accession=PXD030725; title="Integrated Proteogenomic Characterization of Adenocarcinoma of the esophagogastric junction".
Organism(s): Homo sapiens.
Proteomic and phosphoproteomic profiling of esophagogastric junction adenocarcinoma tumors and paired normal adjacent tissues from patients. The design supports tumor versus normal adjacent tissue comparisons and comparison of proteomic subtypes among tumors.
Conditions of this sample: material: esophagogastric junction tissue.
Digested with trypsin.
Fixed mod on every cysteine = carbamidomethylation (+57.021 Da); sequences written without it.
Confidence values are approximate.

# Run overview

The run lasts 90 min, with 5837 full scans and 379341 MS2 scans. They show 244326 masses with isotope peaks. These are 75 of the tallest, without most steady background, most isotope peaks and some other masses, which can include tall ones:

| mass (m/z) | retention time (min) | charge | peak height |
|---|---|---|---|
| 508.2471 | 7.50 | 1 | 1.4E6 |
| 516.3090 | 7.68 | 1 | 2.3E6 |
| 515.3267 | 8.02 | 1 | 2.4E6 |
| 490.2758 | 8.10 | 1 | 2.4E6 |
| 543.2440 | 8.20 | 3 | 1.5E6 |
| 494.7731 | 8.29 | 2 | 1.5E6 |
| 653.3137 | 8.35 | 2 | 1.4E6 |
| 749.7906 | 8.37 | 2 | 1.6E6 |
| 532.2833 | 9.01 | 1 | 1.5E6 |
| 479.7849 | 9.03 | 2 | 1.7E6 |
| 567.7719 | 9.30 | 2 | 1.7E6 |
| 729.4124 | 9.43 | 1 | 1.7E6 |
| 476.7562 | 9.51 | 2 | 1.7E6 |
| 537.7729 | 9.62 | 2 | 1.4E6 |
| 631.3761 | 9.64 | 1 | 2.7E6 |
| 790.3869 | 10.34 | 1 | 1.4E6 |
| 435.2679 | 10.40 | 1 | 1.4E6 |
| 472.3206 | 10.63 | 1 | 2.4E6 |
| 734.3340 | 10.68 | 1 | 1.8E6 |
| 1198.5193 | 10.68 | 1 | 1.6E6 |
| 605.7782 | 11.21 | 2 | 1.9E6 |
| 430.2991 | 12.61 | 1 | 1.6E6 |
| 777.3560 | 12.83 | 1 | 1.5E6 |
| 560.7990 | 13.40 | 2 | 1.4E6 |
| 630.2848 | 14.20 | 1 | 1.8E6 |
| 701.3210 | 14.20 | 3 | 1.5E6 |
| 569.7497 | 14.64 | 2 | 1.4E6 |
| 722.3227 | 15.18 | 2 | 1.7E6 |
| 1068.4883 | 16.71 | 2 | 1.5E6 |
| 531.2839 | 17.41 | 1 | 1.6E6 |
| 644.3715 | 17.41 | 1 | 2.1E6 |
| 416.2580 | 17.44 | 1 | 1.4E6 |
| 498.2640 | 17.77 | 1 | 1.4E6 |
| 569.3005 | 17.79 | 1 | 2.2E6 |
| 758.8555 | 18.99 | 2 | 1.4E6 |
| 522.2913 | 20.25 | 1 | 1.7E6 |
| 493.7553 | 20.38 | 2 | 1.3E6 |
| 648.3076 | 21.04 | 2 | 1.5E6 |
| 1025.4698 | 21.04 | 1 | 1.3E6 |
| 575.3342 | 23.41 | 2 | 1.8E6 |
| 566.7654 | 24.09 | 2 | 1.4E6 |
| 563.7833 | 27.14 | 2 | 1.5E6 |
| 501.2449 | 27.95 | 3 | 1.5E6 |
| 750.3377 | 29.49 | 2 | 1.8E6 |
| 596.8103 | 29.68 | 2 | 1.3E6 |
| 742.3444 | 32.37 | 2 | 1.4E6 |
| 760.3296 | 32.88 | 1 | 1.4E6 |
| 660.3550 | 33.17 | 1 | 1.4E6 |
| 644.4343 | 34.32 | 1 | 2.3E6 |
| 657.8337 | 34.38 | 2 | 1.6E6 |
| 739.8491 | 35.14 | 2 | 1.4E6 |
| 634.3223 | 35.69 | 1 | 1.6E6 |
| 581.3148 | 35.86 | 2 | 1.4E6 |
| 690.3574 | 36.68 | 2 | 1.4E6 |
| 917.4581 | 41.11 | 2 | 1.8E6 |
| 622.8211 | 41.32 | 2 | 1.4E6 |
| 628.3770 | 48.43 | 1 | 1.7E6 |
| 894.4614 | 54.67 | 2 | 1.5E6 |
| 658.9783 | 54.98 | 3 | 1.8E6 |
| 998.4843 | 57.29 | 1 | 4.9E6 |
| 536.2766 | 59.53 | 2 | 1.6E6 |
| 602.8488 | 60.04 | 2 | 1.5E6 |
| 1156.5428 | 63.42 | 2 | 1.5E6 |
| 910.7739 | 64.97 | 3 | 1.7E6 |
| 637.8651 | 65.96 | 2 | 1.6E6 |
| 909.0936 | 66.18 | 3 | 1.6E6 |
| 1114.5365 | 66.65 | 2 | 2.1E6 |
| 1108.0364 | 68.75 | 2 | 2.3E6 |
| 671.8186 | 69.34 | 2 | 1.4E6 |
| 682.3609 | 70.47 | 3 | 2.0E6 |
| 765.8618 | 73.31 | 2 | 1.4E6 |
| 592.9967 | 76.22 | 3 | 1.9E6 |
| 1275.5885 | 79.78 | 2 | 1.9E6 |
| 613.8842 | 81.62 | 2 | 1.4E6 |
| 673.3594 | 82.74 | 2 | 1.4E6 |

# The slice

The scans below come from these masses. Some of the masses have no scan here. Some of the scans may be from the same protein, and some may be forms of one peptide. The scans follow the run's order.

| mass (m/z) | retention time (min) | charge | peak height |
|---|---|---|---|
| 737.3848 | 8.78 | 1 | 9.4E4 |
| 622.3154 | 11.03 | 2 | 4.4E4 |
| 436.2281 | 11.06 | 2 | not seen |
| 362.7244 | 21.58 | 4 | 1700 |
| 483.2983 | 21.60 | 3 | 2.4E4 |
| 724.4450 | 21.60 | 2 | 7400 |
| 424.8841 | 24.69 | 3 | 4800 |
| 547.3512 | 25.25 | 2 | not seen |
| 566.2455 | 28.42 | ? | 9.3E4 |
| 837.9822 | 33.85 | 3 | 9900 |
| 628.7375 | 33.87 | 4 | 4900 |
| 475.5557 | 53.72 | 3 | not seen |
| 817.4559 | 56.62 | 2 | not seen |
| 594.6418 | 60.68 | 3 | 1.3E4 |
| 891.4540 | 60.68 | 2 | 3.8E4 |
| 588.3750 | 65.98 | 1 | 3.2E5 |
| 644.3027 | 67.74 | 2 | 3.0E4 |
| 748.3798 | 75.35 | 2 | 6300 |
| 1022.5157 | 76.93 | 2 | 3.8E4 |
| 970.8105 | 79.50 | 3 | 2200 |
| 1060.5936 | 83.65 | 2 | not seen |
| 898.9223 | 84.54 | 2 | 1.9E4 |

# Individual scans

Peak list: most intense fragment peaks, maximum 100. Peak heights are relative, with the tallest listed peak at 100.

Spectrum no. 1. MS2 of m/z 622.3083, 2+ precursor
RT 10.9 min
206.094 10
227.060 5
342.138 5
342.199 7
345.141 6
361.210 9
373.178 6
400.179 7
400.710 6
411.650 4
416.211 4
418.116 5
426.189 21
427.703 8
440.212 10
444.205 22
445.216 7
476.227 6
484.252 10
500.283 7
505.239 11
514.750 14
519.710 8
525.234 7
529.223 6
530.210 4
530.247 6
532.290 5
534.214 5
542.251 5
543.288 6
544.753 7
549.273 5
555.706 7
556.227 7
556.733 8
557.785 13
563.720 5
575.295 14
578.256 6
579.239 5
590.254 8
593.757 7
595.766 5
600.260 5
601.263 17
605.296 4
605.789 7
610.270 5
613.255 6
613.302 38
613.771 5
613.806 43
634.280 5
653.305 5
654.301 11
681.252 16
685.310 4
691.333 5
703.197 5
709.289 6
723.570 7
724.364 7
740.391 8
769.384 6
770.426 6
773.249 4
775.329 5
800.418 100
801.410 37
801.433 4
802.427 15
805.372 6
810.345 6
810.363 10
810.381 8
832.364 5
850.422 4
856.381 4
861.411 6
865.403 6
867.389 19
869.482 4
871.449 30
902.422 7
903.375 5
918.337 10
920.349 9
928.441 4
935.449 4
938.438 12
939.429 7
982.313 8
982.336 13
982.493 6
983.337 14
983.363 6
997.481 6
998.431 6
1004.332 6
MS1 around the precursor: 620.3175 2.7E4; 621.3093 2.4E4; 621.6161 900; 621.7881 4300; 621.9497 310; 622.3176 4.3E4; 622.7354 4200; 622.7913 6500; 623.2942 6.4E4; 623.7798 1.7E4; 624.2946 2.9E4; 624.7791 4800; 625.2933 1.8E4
Top candidate: EDKAPQVDVDK
Estimated probability: 99%
Could also be: none found
Annotated peaks: {"y7": 800.418, "prec-NH3 2+": 613.806, "prec-H2O 2+": 613.302, "y8": 871.449, "b4": 444.205, "y5": 575.295, "y10 2+": 557.785, "internal PQVD": 440.212, "y3": 361.210, "y9 2+": 500.283, "b8-H2O": 865.403, "b9": 982.493, "y4": 476.227, "b3": 373.178, "y7 2+": 400.710, "y10-NH3 2+": 549.273, "a4": 416.211}

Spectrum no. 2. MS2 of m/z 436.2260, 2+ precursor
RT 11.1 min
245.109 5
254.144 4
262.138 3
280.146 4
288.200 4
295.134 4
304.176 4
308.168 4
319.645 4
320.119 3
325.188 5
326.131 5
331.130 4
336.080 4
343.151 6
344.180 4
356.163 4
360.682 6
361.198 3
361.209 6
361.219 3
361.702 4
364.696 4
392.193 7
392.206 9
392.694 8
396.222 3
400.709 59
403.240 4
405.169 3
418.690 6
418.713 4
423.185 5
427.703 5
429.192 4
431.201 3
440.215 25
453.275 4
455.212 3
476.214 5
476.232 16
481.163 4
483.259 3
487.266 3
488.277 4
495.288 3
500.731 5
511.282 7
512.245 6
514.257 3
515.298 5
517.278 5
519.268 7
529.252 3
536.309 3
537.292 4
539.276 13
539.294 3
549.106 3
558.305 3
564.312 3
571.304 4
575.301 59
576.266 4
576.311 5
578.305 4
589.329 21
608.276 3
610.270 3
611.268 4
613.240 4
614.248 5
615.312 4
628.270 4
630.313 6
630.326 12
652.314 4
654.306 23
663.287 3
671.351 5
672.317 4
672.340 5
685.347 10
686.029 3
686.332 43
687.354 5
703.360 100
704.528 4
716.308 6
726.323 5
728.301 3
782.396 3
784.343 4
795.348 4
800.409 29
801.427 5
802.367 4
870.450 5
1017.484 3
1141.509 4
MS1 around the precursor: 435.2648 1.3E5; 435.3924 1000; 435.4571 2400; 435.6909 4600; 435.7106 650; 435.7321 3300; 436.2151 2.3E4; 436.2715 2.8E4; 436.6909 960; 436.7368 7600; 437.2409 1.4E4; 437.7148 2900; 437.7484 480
Against scan 1, the neutral mass is about 372.16 Da lighter. Shared peaks include scan 1's y3, y4, y5, y7 and y7 2+.
Top candidate: APQVDVDK
Estimated probability: 99%
Could also be: none found
Annotated peaks: {"y6": 703.360, "y7 2+": 400.709, "y5": 575.301, "y6-NH3": 686.332, "y7": 800.409, "internal PQVD": 440.215, "internal PQVDVD": 654.306, "y4": 476.232, "internal PQVDV": 539.276, "y6-H2O": 685.347, "y7-NH3 2+": 392.193, "y3": 361.209, "y2-NH3": 245.109, "y3-NH3": 344.180, "y7-H2O": 782.396, "b4": 396.222, "y2": 262.138}

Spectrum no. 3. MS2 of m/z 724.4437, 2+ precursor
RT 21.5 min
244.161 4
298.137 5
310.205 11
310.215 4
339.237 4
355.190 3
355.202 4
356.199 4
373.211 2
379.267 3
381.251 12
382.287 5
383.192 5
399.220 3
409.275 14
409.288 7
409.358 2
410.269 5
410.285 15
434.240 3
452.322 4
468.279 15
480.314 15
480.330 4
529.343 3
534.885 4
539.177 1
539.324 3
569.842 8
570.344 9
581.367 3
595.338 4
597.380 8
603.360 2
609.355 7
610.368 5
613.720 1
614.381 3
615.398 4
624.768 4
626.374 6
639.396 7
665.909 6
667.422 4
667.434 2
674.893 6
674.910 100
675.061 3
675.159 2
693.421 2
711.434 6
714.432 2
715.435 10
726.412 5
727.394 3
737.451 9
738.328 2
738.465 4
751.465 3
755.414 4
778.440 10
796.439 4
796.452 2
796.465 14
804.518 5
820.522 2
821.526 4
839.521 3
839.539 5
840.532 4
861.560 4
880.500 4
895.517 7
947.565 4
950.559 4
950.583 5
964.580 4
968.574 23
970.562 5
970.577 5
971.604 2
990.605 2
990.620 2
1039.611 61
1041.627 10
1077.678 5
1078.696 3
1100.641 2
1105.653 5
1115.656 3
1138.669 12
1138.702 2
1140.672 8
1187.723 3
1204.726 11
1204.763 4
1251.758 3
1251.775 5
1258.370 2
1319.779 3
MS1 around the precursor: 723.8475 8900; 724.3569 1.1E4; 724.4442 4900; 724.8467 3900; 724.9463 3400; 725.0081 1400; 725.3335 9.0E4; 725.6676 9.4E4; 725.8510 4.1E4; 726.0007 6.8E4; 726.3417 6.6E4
Top candidate: VPLVAEKPLKEPK
Estimated probability: 99%
Could also be: none found
Annotated peaks: {"y12 2+": 674.910, "y9": 1039.611, "y8": 968.574, "internal EKPL": 468.279, "b5": 480.314, "b4": 409.275, "internal PLVA": 381.251, "y10": 1138.669, "b11": 1204.726, "prec-H2O 2+": 715.435, "b7": 737.451, "y10 2+ iso1": 570.344, "y10 2+": 569.842, "b6": 609.355, "y11 2+": 626.374, "y12-H2O 2+": 665.909, "y6": 711.434, "y11": 1251.775, "y7": 839.539, "a5": 452.322, "y7-H2O": 821.526, "y3-H2O": 355.202, "y8-H2O": 950.559, "internal KPL": 339.237, "y2": 244.161, "b3": 310.215, "b11-NH3": 1187.723, "b10-H2O 2+": 529.343, "y5": 614.381, "y3": 373.211, "y6-H2O": 693.421}

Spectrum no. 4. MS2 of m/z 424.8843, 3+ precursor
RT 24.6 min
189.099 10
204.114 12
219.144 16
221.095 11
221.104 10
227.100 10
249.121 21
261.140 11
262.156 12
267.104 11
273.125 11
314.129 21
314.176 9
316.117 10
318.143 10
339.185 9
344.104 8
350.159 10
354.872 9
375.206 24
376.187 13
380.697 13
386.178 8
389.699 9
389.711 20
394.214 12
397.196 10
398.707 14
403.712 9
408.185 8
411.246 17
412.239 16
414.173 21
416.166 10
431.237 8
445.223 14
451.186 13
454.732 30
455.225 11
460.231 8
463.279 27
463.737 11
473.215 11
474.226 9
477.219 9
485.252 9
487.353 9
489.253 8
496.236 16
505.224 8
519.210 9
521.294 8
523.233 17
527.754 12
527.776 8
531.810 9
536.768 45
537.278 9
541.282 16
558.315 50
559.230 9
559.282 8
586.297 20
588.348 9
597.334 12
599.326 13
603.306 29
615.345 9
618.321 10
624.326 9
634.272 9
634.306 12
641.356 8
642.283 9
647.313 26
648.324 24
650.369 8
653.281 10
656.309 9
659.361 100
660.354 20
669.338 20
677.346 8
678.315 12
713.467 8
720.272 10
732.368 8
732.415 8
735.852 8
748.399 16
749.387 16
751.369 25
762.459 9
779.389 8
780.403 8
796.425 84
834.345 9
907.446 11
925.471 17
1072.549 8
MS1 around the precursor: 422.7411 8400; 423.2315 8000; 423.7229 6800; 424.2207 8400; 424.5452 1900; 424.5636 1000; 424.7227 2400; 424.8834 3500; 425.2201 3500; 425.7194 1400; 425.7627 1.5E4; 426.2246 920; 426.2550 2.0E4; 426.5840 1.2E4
Top candidate: TVFEHTFHVR
Estimated probability: 99%
Could also be: none found
Annotated peaks: {"y5": 659.361, "y6": 796.425, "y4": 558.315, "y8 2+": 536.768, "internal FEH": 414.173, "y9 2+": 586.297, "y6-H2O 2+": 389.711, "y3": 411.246, "y7": 925.471, "y4-NH3": 541.282, "y6 2+": 398.707, "internal VFE": 376.187, "y3-NH3": 394.214, "y7-H2O": 907.446, "internal TFHV": 485.252, "y6-NH3": 779.389, "y8": 1072.549, "y5-H2O": 641.356}

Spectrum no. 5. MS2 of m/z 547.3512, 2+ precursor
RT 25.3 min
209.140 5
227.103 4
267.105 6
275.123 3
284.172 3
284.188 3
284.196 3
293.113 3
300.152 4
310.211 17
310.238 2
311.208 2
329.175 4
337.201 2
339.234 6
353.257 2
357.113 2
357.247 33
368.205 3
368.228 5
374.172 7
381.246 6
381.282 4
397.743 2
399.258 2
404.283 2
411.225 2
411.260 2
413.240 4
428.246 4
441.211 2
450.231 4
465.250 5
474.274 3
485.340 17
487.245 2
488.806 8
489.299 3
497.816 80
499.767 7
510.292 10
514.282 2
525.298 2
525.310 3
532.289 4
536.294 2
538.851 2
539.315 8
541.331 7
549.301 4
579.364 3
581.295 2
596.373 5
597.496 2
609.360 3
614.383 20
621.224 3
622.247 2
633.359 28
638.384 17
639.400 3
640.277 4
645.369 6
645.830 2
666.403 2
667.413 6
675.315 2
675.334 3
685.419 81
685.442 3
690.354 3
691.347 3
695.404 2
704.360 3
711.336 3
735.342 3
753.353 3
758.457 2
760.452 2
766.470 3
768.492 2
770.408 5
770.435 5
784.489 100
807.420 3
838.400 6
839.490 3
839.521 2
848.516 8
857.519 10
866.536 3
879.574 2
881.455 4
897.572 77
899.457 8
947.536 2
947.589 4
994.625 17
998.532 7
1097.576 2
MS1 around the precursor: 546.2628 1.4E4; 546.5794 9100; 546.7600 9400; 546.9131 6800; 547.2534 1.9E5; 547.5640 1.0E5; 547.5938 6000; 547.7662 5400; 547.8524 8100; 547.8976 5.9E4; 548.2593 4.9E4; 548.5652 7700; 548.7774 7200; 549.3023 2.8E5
Relative to scan 3, this peptide measures about 354.19 Da lighter. The peaks in common include that scan's b3 and b6. Moved by the same mass: scan 3's y6 to 357.247 (y3 here), y8 to 614.383 (y5 here), y9 to 685.419 (y6 here), y10 to 784.489 (y7 here), y11 to 897.572 (y8 here).
Top candidate: VPLVAEKPLK
Estimated probability: 99%
Could also be: none found
Annotated peaks: {"y7": 784.489, "y6": 685.419, "y9 2+": 497.816, "y8": 897.572, "y3": 357.247, "y5": 614.383, "y4": 485.340, "b3": 310.211, "internal PLVAEK": 638.384, "y9": 994.625, "internal PLVAE": 510.292, "y9-H2O 2+": 488.806, "internal PLVA": 381.246, "y6-H2O": 667.413, "y3-H2O": 339.234, "y5-H2O": 596.373, "internal LVAE": 413.240, "b9": 947.589, "internal VAE": 300.152, "internal VAEK": 428.246, "b6": 609.360, "internal LVA": 284.196, "y9-NH3 2+": 489.299}

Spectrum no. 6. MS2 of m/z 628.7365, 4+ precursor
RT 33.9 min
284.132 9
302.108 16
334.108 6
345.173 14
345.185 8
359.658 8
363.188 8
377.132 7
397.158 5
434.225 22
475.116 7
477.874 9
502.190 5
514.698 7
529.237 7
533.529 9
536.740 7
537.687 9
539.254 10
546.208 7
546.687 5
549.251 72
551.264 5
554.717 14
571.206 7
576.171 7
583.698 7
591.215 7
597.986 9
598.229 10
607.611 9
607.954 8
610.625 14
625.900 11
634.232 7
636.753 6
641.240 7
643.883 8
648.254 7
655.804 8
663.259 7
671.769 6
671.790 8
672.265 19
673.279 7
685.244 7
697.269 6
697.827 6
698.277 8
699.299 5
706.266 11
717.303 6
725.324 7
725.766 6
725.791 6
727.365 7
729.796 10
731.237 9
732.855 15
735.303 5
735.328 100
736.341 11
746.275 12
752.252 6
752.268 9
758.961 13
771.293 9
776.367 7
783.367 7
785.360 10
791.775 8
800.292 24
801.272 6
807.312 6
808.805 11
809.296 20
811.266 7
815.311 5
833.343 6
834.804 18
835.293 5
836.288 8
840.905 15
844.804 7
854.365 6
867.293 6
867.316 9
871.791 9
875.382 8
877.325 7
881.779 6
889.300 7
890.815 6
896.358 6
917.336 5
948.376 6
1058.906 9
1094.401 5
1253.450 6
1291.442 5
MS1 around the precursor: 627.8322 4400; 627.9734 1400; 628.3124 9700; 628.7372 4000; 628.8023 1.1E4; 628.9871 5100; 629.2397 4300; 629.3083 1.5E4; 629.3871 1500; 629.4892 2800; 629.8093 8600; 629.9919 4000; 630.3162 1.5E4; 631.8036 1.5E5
Top candidate: QHMENEMAHYACDCWDAESK
Estimated probability: 90%
Could also be: none found
Annotated peaks: {"y6": 735.328, "y5": 549.251, "b13-H2O 2+": 800.292, "y4": 434.225, "b13 2+": 809.296, "y3-H2O": 345.173, "b9 2+": 554.717, "y12 2+": 771.293, "b6-NH3": 752.268, "y6-NH3 2+": 359.658, "y3": 363.188, "b9-NH3 2+": 546.208, "b11-NH3 2+": 663.259, "b11 2+": 671.769, "internal WDAE": 502.190}

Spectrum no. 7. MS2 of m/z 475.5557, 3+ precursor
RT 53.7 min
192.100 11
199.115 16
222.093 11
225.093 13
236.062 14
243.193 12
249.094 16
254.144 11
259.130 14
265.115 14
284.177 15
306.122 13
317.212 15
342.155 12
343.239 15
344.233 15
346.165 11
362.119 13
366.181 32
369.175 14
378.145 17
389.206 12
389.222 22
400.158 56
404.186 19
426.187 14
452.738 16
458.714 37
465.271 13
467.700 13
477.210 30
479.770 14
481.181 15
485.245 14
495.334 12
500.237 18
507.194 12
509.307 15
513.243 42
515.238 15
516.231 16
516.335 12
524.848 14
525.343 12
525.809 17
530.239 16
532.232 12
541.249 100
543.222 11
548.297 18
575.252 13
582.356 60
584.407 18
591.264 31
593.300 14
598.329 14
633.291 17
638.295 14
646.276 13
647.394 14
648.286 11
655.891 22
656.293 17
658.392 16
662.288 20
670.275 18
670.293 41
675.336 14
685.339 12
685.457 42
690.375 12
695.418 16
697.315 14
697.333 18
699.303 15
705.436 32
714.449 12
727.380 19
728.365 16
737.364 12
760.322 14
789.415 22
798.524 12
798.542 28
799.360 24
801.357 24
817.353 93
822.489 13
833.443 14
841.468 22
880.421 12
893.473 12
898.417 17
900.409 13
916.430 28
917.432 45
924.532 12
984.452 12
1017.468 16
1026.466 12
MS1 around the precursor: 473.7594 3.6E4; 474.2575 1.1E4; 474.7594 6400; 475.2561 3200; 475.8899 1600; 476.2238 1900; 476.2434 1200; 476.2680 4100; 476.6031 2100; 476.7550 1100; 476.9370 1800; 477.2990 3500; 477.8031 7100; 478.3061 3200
Top candidate: IMYTVFEHTFH
Estimated probability: 99%
Could also be: none found
Annotated peaks: {"y4": 541.249, "y6": 817.353, "internal VFEH": 513.243, "y5": 670.293, "y7 2+": 458.714, "y7": 916.430, "y6-H2O": 799.360, "y3": 404.186, "y8-H2O 2+": 500.237, "y7-H2O": 898.417, "y10 2+": 656.293, "y8": 1017.468, "b6-H2O": 737.364}

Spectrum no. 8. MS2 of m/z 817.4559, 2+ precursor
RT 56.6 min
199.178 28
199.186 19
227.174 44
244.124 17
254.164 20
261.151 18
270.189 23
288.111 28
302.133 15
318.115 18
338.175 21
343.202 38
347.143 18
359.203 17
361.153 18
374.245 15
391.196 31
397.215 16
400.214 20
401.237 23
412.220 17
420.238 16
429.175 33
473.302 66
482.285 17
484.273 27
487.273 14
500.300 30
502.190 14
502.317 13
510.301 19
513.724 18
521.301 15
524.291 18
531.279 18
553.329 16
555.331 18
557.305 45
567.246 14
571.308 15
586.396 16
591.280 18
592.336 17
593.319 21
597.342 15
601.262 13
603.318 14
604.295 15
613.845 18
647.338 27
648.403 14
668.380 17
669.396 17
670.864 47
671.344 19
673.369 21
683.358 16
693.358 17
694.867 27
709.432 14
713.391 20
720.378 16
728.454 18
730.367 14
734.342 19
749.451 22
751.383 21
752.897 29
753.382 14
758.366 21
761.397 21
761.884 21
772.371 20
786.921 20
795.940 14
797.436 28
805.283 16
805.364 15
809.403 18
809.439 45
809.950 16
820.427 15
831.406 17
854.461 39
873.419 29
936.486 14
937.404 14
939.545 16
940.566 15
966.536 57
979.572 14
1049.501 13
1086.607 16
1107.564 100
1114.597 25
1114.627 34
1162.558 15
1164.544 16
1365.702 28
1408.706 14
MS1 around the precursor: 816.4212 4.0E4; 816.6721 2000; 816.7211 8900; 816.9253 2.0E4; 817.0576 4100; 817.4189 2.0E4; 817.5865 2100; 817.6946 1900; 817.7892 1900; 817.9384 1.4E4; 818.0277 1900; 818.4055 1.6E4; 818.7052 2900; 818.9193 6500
Top candidate: LRPETAQGIFLNFK
Estimated probability: 25%
Could also be: other (75%)
Annotated peaks: {"b9": 966.536, "b12 2+": 670.864, "b10 2+": 557.305, "y3-NH3": 391.196, "b2": 270.189, "b11 2+": 613.845, "b6": 668.380, "y4": 521.301, "b5": 597.342}

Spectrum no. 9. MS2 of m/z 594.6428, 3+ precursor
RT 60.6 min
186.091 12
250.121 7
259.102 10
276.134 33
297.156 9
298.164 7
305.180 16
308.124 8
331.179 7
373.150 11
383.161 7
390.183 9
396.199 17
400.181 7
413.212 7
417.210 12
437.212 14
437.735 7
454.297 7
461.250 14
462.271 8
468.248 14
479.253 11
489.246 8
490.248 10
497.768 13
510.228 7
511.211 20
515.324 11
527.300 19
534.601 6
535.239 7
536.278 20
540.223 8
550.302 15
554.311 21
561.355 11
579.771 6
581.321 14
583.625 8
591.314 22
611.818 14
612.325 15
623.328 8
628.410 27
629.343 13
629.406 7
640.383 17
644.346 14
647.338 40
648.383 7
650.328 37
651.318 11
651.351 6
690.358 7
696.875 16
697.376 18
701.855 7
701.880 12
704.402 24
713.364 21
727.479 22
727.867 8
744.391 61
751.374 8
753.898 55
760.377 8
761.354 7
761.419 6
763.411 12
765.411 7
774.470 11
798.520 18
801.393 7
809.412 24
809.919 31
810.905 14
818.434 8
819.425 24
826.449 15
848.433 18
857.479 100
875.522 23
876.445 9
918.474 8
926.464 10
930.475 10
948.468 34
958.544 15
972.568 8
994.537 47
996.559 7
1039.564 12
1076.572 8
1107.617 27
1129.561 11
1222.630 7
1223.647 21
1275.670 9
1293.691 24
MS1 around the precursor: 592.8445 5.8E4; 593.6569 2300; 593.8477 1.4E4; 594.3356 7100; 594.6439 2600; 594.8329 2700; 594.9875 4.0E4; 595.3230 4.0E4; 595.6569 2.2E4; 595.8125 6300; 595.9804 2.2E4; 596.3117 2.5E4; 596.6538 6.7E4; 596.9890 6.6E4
Top candidate: FQNVADLHLYLYSAK
Estimated probability: 99%
Could also be: none found
Annotated peaks: {"y7": 857.479, "y6": 744.391, "y13 2+": 753.898, "y8": 994.537, "y11 2+": 647.338, "b2": 276.134, "b14-H2O 2+ iso1": 809.919, "y9": 1107.617, "b14-H2O 2+": 809.412, "y11": 1293.691, "y9 2+": 554.311, "y12 2+ iso1": 697.376, "y12 2+": 696.875, "y3": 305.180, "y10 2+ iso1": 612.325, "y5": 581.321, "y10 2+": 611.818, "internal ADLH": 437.212, "a4": 461.250, "y4": 468.248, "y8 2+": 497.768, "b3-NH3": 373.150, "b3": 390.183, "y11-H2O": 1275.670, "b4": 489.246, "y10": 1222.630, "internal QNVA": 413.212, "internal NVAD": 400.181}

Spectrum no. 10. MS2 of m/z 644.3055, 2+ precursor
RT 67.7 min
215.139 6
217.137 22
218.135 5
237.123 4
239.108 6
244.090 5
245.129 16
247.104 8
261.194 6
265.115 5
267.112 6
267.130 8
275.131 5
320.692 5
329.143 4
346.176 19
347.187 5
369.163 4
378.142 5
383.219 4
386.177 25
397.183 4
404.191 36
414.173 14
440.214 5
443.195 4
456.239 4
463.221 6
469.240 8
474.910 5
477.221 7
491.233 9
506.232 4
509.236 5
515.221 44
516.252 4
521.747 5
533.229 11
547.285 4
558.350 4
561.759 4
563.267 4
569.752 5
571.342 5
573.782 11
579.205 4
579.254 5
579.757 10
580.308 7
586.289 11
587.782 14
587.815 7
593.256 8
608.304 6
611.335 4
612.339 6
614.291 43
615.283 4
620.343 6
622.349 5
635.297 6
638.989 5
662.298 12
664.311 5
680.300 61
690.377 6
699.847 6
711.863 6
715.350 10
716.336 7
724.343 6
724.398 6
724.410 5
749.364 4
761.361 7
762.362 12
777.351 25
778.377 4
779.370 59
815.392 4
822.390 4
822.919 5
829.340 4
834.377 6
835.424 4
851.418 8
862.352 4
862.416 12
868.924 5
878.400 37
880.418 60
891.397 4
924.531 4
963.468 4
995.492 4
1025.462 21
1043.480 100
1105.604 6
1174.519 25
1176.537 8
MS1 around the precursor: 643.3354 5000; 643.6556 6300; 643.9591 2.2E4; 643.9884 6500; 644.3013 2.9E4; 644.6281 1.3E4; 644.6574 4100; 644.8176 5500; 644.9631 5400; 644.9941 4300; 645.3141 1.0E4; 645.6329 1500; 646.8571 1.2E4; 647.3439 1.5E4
Compared with scan 7, the neutral mass is about 137.05 Da lighter. Shifted by that mass: scan 7's y3 to 267.130 (y2 here), y4 to 404.191 (y3 here), y6 to 680.300 (y5 here), y7 to 779.370 (y6 here), y8 to 880.418 (y7 here).
Top candidate: IMYTVFEHTF
Estimated probability: 99%
Could also be: none found
Annotated peaks: {"y8": 1043.480, "y5": 680.300, "y7": 880.418, "y6": 779.370, "y4-H2O": 515.221, "y3": 404.191, "y9": 1174.519, "y3-H2O": 386.177, "a2": 217.137, "y8-H2O": 1025.462, "b2": 245.129, "internal FEH": 414.173, "y5-H2O": 662.298, "y7-H2O": 862.416, "y4": 533.229, "b4-H2O": 491.233, "internal YT-H2O": 247.104, "y2": 267.130, "a5": 580.308, "y6-H2O": 761.361, "b5": 608.304, "prec-H2O 2+": 635.297, "b4": 509.236, "internal YT": 265.115, "b9 2+": 561.759, "internal YT-CO": 237.123}

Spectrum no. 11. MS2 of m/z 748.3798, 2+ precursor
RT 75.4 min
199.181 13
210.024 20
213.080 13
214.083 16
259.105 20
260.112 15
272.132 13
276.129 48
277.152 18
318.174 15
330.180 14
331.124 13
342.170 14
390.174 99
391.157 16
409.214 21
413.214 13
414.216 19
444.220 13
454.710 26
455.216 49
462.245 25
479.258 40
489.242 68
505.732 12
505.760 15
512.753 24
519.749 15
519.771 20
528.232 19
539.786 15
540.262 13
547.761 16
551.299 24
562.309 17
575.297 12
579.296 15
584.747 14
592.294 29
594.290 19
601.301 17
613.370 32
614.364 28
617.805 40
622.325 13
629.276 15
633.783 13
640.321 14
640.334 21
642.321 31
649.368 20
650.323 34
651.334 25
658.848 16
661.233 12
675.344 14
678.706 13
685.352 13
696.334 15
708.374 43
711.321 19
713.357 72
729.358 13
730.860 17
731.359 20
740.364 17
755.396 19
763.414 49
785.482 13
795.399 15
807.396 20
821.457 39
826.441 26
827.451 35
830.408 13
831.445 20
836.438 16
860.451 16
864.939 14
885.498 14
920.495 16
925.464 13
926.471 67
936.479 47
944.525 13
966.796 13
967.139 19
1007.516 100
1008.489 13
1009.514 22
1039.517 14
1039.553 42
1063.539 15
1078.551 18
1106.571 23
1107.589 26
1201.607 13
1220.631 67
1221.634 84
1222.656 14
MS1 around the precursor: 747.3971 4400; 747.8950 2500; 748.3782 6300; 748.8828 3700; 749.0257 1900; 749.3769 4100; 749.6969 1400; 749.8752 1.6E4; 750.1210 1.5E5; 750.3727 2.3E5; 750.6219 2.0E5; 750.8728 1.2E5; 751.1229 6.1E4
Compared with scan 9, the neutral mass is about 286.16 Da lighter. Recurring here: that scan's b2, b3 and b4. Shifted by that mass: scan 9's y8 to 708.374 (y5 here), y9 to 821.457 (y6 here), y10 to 936.479 (y7 here), y11 to 1007.516 (y8 here).
Top candidate: FQNVADLHLYLY
Estimated probability: 99%
Could also be: none found
Annotated peaks: {"y8": 1007.516, "b3": 390.174, "y10 iso1": 1221.634, "b4": 489.242, "y10": 1220.631, "b2": 276.129, "y7": 936.479, "y5": 708.374, "internal DLHL": 479.258, "y6": 821.457, "b10-H2O 2+": 592.294, "b8-NH3 2+": 454.710, "y9": 1106.571, "b2-NH3": 259.105, "b9 2+": 519.771, "y2-H2O": 277.152, "b10 2+": 601.301, "b8": 925.464, "internal QNVA": 413.214, "b10": 1201.607}

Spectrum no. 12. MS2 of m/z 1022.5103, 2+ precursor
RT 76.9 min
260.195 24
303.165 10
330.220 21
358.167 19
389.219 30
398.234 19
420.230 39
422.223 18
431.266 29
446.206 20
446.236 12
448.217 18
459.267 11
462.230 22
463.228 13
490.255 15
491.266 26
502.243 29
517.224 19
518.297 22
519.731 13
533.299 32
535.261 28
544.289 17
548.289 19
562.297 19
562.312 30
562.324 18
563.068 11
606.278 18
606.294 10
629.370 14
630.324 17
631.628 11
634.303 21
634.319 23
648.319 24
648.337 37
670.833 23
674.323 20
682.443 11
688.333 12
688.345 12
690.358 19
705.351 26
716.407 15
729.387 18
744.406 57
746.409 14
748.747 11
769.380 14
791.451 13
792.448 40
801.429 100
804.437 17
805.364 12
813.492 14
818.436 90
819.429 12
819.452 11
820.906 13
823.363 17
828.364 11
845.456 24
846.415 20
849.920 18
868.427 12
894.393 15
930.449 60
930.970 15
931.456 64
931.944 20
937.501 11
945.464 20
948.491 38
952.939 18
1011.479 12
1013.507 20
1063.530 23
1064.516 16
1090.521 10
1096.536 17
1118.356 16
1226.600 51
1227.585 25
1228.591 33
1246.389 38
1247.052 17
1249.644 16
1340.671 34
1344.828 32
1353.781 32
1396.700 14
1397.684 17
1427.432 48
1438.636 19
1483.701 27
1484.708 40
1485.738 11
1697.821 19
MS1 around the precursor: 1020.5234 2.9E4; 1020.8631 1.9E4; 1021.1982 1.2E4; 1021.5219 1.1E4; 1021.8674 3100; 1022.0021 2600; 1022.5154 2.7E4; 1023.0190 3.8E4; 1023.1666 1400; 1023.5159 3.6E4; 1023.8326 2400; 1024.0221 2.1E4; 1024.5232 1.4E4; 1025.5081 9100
Top candidate: AIYGGVSGLYDFGPVGCALK
Estimated probability: 98%
Could also be: none found
Annotated peaks: {"y8": 801.429, "b9": 818.436, "y9-NH3": 931.456, "y18 2+": 930.449, "y7": 744.406, "y11": 1226.600, "y14 iso1": 1484.708, "y9": 948.491, "b7": 648.337, "y14": 1483.701, "y4": 491.266, "b8": 705.351, "y2": 260.195, "y10": 1063.530, "b5": 462.230, "prec-H2O 2+": 1013.507, "y5": 548.289, "b11": 1096.536, "b14": 1397.684, "b7-H2O": 630.324, "y13": 1396.700}

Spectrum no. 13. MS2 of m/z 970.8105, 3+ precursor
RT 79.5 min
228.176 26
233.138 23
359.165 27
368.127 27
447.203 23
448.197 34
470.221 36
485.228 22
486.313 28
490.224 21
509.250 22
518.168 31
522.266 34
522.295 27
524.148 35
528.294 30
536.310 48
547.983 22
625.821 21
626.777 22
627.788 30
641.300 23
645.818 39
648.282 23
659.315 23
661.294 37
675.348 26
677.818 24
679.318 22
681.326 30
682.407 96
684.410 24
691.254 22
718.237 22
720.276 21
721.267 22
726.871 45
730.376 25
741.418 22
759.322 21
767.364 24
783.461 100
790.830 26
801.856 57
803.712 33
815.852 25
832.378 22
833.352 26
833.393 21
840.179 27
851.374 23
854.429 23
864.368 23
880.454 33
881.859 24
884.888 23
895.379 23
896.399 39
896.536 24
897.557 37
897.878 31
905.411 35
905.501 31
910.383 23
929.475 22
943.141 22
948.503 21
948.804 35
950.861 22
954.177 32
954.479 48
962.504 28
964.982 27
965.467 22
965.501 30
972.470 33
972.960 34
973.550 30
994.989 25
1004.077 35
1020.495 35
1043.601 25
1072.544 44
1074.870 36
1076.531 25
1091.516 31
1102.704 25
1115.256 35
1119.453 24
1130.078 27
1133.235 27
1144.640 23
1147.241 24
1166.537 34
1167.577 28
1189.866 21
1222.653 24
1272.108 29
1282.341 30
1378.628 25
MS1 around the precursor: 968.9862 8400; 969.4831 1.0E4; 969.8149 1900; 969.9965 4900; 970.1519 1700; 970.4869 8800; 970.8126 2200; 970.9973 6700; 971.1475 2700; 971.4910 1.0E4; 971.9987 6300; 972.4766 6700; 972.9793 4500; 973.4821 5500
Top candidate: (pyro)-QHFIQEEQILEIDCTM(ox)LTPEPVLK
Estimated probability: 90%
Could also be: none found
Annotated peaks: {"y7": 783.461, "y6": 682.407, "b7 2+": 448.197, "b11-NH3 2+": 681.326, "y9 2+": 522.295, "y9": 1043.601, "y8": 896.536, "y10": 1144.640, "b7": 895.379, "b4": 509.250}

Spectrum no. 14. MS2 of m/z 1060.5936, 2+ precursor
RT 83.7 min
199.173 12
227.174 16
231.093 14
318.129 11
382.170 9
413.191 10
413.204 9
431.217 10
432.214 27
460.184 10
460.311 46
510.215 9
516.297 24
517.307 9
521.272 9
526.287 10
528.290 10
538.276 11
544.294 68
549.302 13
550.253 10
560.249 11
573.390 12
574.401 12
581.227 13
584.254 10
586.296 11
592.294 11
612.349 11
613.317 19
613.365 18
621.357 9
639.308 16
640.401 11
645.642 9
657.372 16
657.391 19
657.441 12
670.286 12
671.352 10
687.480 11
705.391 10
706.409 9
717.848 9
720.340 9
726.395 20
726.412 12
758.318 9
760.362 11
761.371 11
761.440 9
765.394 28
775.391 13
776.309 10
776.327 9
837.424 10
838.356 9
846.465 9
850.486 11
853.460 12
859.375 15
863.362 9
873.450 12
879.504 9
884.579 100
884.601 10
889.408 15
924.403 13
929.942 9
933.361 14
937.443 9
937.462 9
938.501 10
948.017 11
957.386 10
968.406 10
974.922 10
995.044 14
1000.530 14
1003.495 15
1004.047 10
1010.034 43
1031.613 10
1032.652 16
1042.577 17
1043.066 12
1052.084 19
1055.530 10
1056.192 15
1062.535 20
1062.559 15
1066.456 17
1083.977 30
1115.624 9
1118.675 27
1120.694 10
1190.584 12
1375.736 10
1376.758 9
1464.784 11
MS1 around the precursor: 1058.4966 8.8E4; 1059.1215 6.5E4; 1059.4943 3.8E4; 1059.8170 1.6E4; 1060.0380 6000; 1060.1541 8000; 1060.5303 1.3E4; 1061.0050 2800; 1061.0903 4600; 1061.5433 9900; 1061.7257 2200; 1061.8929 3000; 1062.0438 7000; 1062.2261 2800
Top candidate: ILSTELSEESFPTLLLISK
Estimated probability: 99%
Could also be: none found
Annotated peaks: {"y8": 884.579, "b5": 544.294, "y4": 460.311, "y10": 1118.675, "a5": 516.297, "b7-H2O": 726.395, "b2": 227.174, "b6": 657.372, "y18-H2O 2+": 995.044, "y15 2+": 853.460, "b8": 873.450, "y5": 573.390, "internal STE": 318.129, "b5-H2O": 526.287, "y18 2+": 1004.047, "y17-H2O 2+": 938.501, "y12": 1376.758}

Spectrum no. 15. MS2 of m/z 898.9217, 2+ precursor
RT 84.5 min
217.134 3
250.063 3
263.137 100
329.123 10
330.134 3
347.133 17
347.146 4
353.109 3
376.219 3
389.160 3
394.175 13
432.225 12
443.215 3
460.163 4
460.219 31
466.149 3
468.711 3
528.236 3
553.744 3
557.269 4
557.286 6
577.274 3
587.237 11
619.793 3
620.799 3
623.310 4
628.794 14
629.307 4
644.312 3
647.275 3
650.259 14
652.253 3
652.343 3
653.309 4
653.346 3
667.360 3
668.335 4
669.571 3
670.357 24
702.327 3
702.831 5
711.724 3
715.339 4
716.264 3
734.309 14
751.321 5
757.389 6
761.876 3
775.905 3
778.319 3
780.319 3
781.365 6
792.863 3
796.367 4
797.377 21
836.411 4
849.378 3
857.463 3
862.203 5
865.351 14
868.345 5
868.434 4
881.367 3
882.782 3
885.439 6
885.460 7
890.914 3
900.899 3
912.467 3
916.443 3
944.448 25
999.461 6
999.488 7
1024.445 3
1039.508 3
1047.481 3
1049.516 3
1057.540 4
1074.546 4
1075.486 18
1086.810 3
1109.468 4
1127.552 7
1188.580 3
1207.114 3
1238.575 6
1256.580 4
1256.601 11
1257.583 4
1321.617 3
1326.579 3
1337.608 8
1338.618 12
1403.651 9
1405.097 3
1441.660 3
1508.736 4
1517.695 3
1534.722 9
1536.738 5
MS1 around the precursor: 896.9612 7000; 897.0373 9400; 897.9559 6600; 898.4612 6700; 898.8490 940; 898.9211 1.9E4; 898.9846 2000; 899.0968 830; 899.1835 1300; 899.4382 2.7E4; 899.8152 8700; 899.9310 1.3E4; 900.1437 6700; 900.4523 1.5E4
Top candidate: CSVLPLSQNQEFMPF
Estimated probability: 99%
Could also be: none found
Annotated peaks: {"y2": 263.137, "b4": 460.219, "b6": 670.357, "b3": 347.133, "y3": 394.175, "y11 iso1": 1338.618, "a4": 432.225, "b11": 1256.601, "b3-H2O": 329.123, "b13": 1534.722, "b12": 1403.651, "y11": 1337.608, "b10": 1127.552, "b8": 885.460, "b9": 999.488, "b7": 757.389, "b11-H2O": 1238.575, "b8-NH3": 868.434, "internal PLSQNQ": 668.335, "b5": 557.269, "y9-H2O": 1109.468, "b13-NH3": 1517.695, "y6-H2O": 780.319, "b6-H2O": 652.343}

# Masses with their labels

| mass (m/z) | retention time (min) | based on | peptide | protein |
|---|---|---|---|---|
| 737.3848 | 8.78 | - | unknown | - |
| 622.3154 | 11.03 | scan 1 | EDKAPQVDVDK | GARS1 |
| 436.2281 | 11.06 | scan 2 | APQVDVDK | GARS1 |
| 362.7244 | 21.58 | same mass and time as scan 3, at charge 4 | VPLVAEKPLKEPK | GARS1 |
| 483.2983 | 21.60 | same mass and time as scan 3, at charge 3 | VPLVAEKPLKEPK | GARS1 |
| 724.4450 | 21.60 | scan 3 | VPLVAEKPLKEPK | GARS1 |
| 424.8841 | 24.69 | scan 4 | TVFEHTFHVR | GARS1 |
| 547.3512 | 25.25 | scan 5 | VPLVAEKPLK | GARS1 |
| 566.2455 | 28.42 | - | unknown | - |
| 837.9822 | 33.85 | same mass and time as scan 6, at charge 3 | QHMENEMAHYACDCWDAESK | GARS1 |
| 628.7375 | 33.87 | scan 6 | QHMENEMAHYACDCWDAESK | GARS1 |
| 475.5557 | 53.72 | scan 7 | IMYTVFEHTFH | GARS1 |
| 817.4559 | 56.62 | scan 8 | LRPETAQGIFLNFK (only a guess) | GARS1, if the peptide is right |
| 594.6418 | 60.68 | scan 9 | FQNVADLHLYLYSAK | GARS1 |
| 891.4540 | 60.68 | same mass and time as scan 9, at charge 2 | FQNVADLHLYLYSAK | GARS1 |
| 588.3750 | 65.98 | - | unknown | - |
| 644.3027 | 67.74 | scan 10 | IMYTVFEHTF | GARS1 |
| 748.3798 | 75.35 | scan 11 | FQNVADLHLYLY | GARS1 |
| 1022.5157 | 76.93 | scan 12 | AIYGGVSGLYDFGPVGCALK | GARS1 |
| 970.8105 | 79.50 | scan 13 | (pyro)-QHFIQEEQILEIDCTM(ox)LTPEPVLK | GARS1 |
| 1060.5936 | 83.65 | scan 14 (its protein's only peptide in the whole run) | ILSTELSEESFPTLLLISK | KNTC1 (rests on one peptide) |
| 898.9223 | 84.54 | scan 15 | CSVLPLSQNQEFMPF | GARS1 |

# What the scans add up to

- Scans 1, 2, 3, 4, 5, 6, 7, 9, 10, 11, 12, 13 and 15: 13 peptides of Glycine--tRNA ligase (GARS1, P41250). These scans cover residues 83-93, 139-158, 167-190, 365-379, 431-450, 478-490, 584-596 and 616-630 of its 739 residues. Scan 8 may belong here too.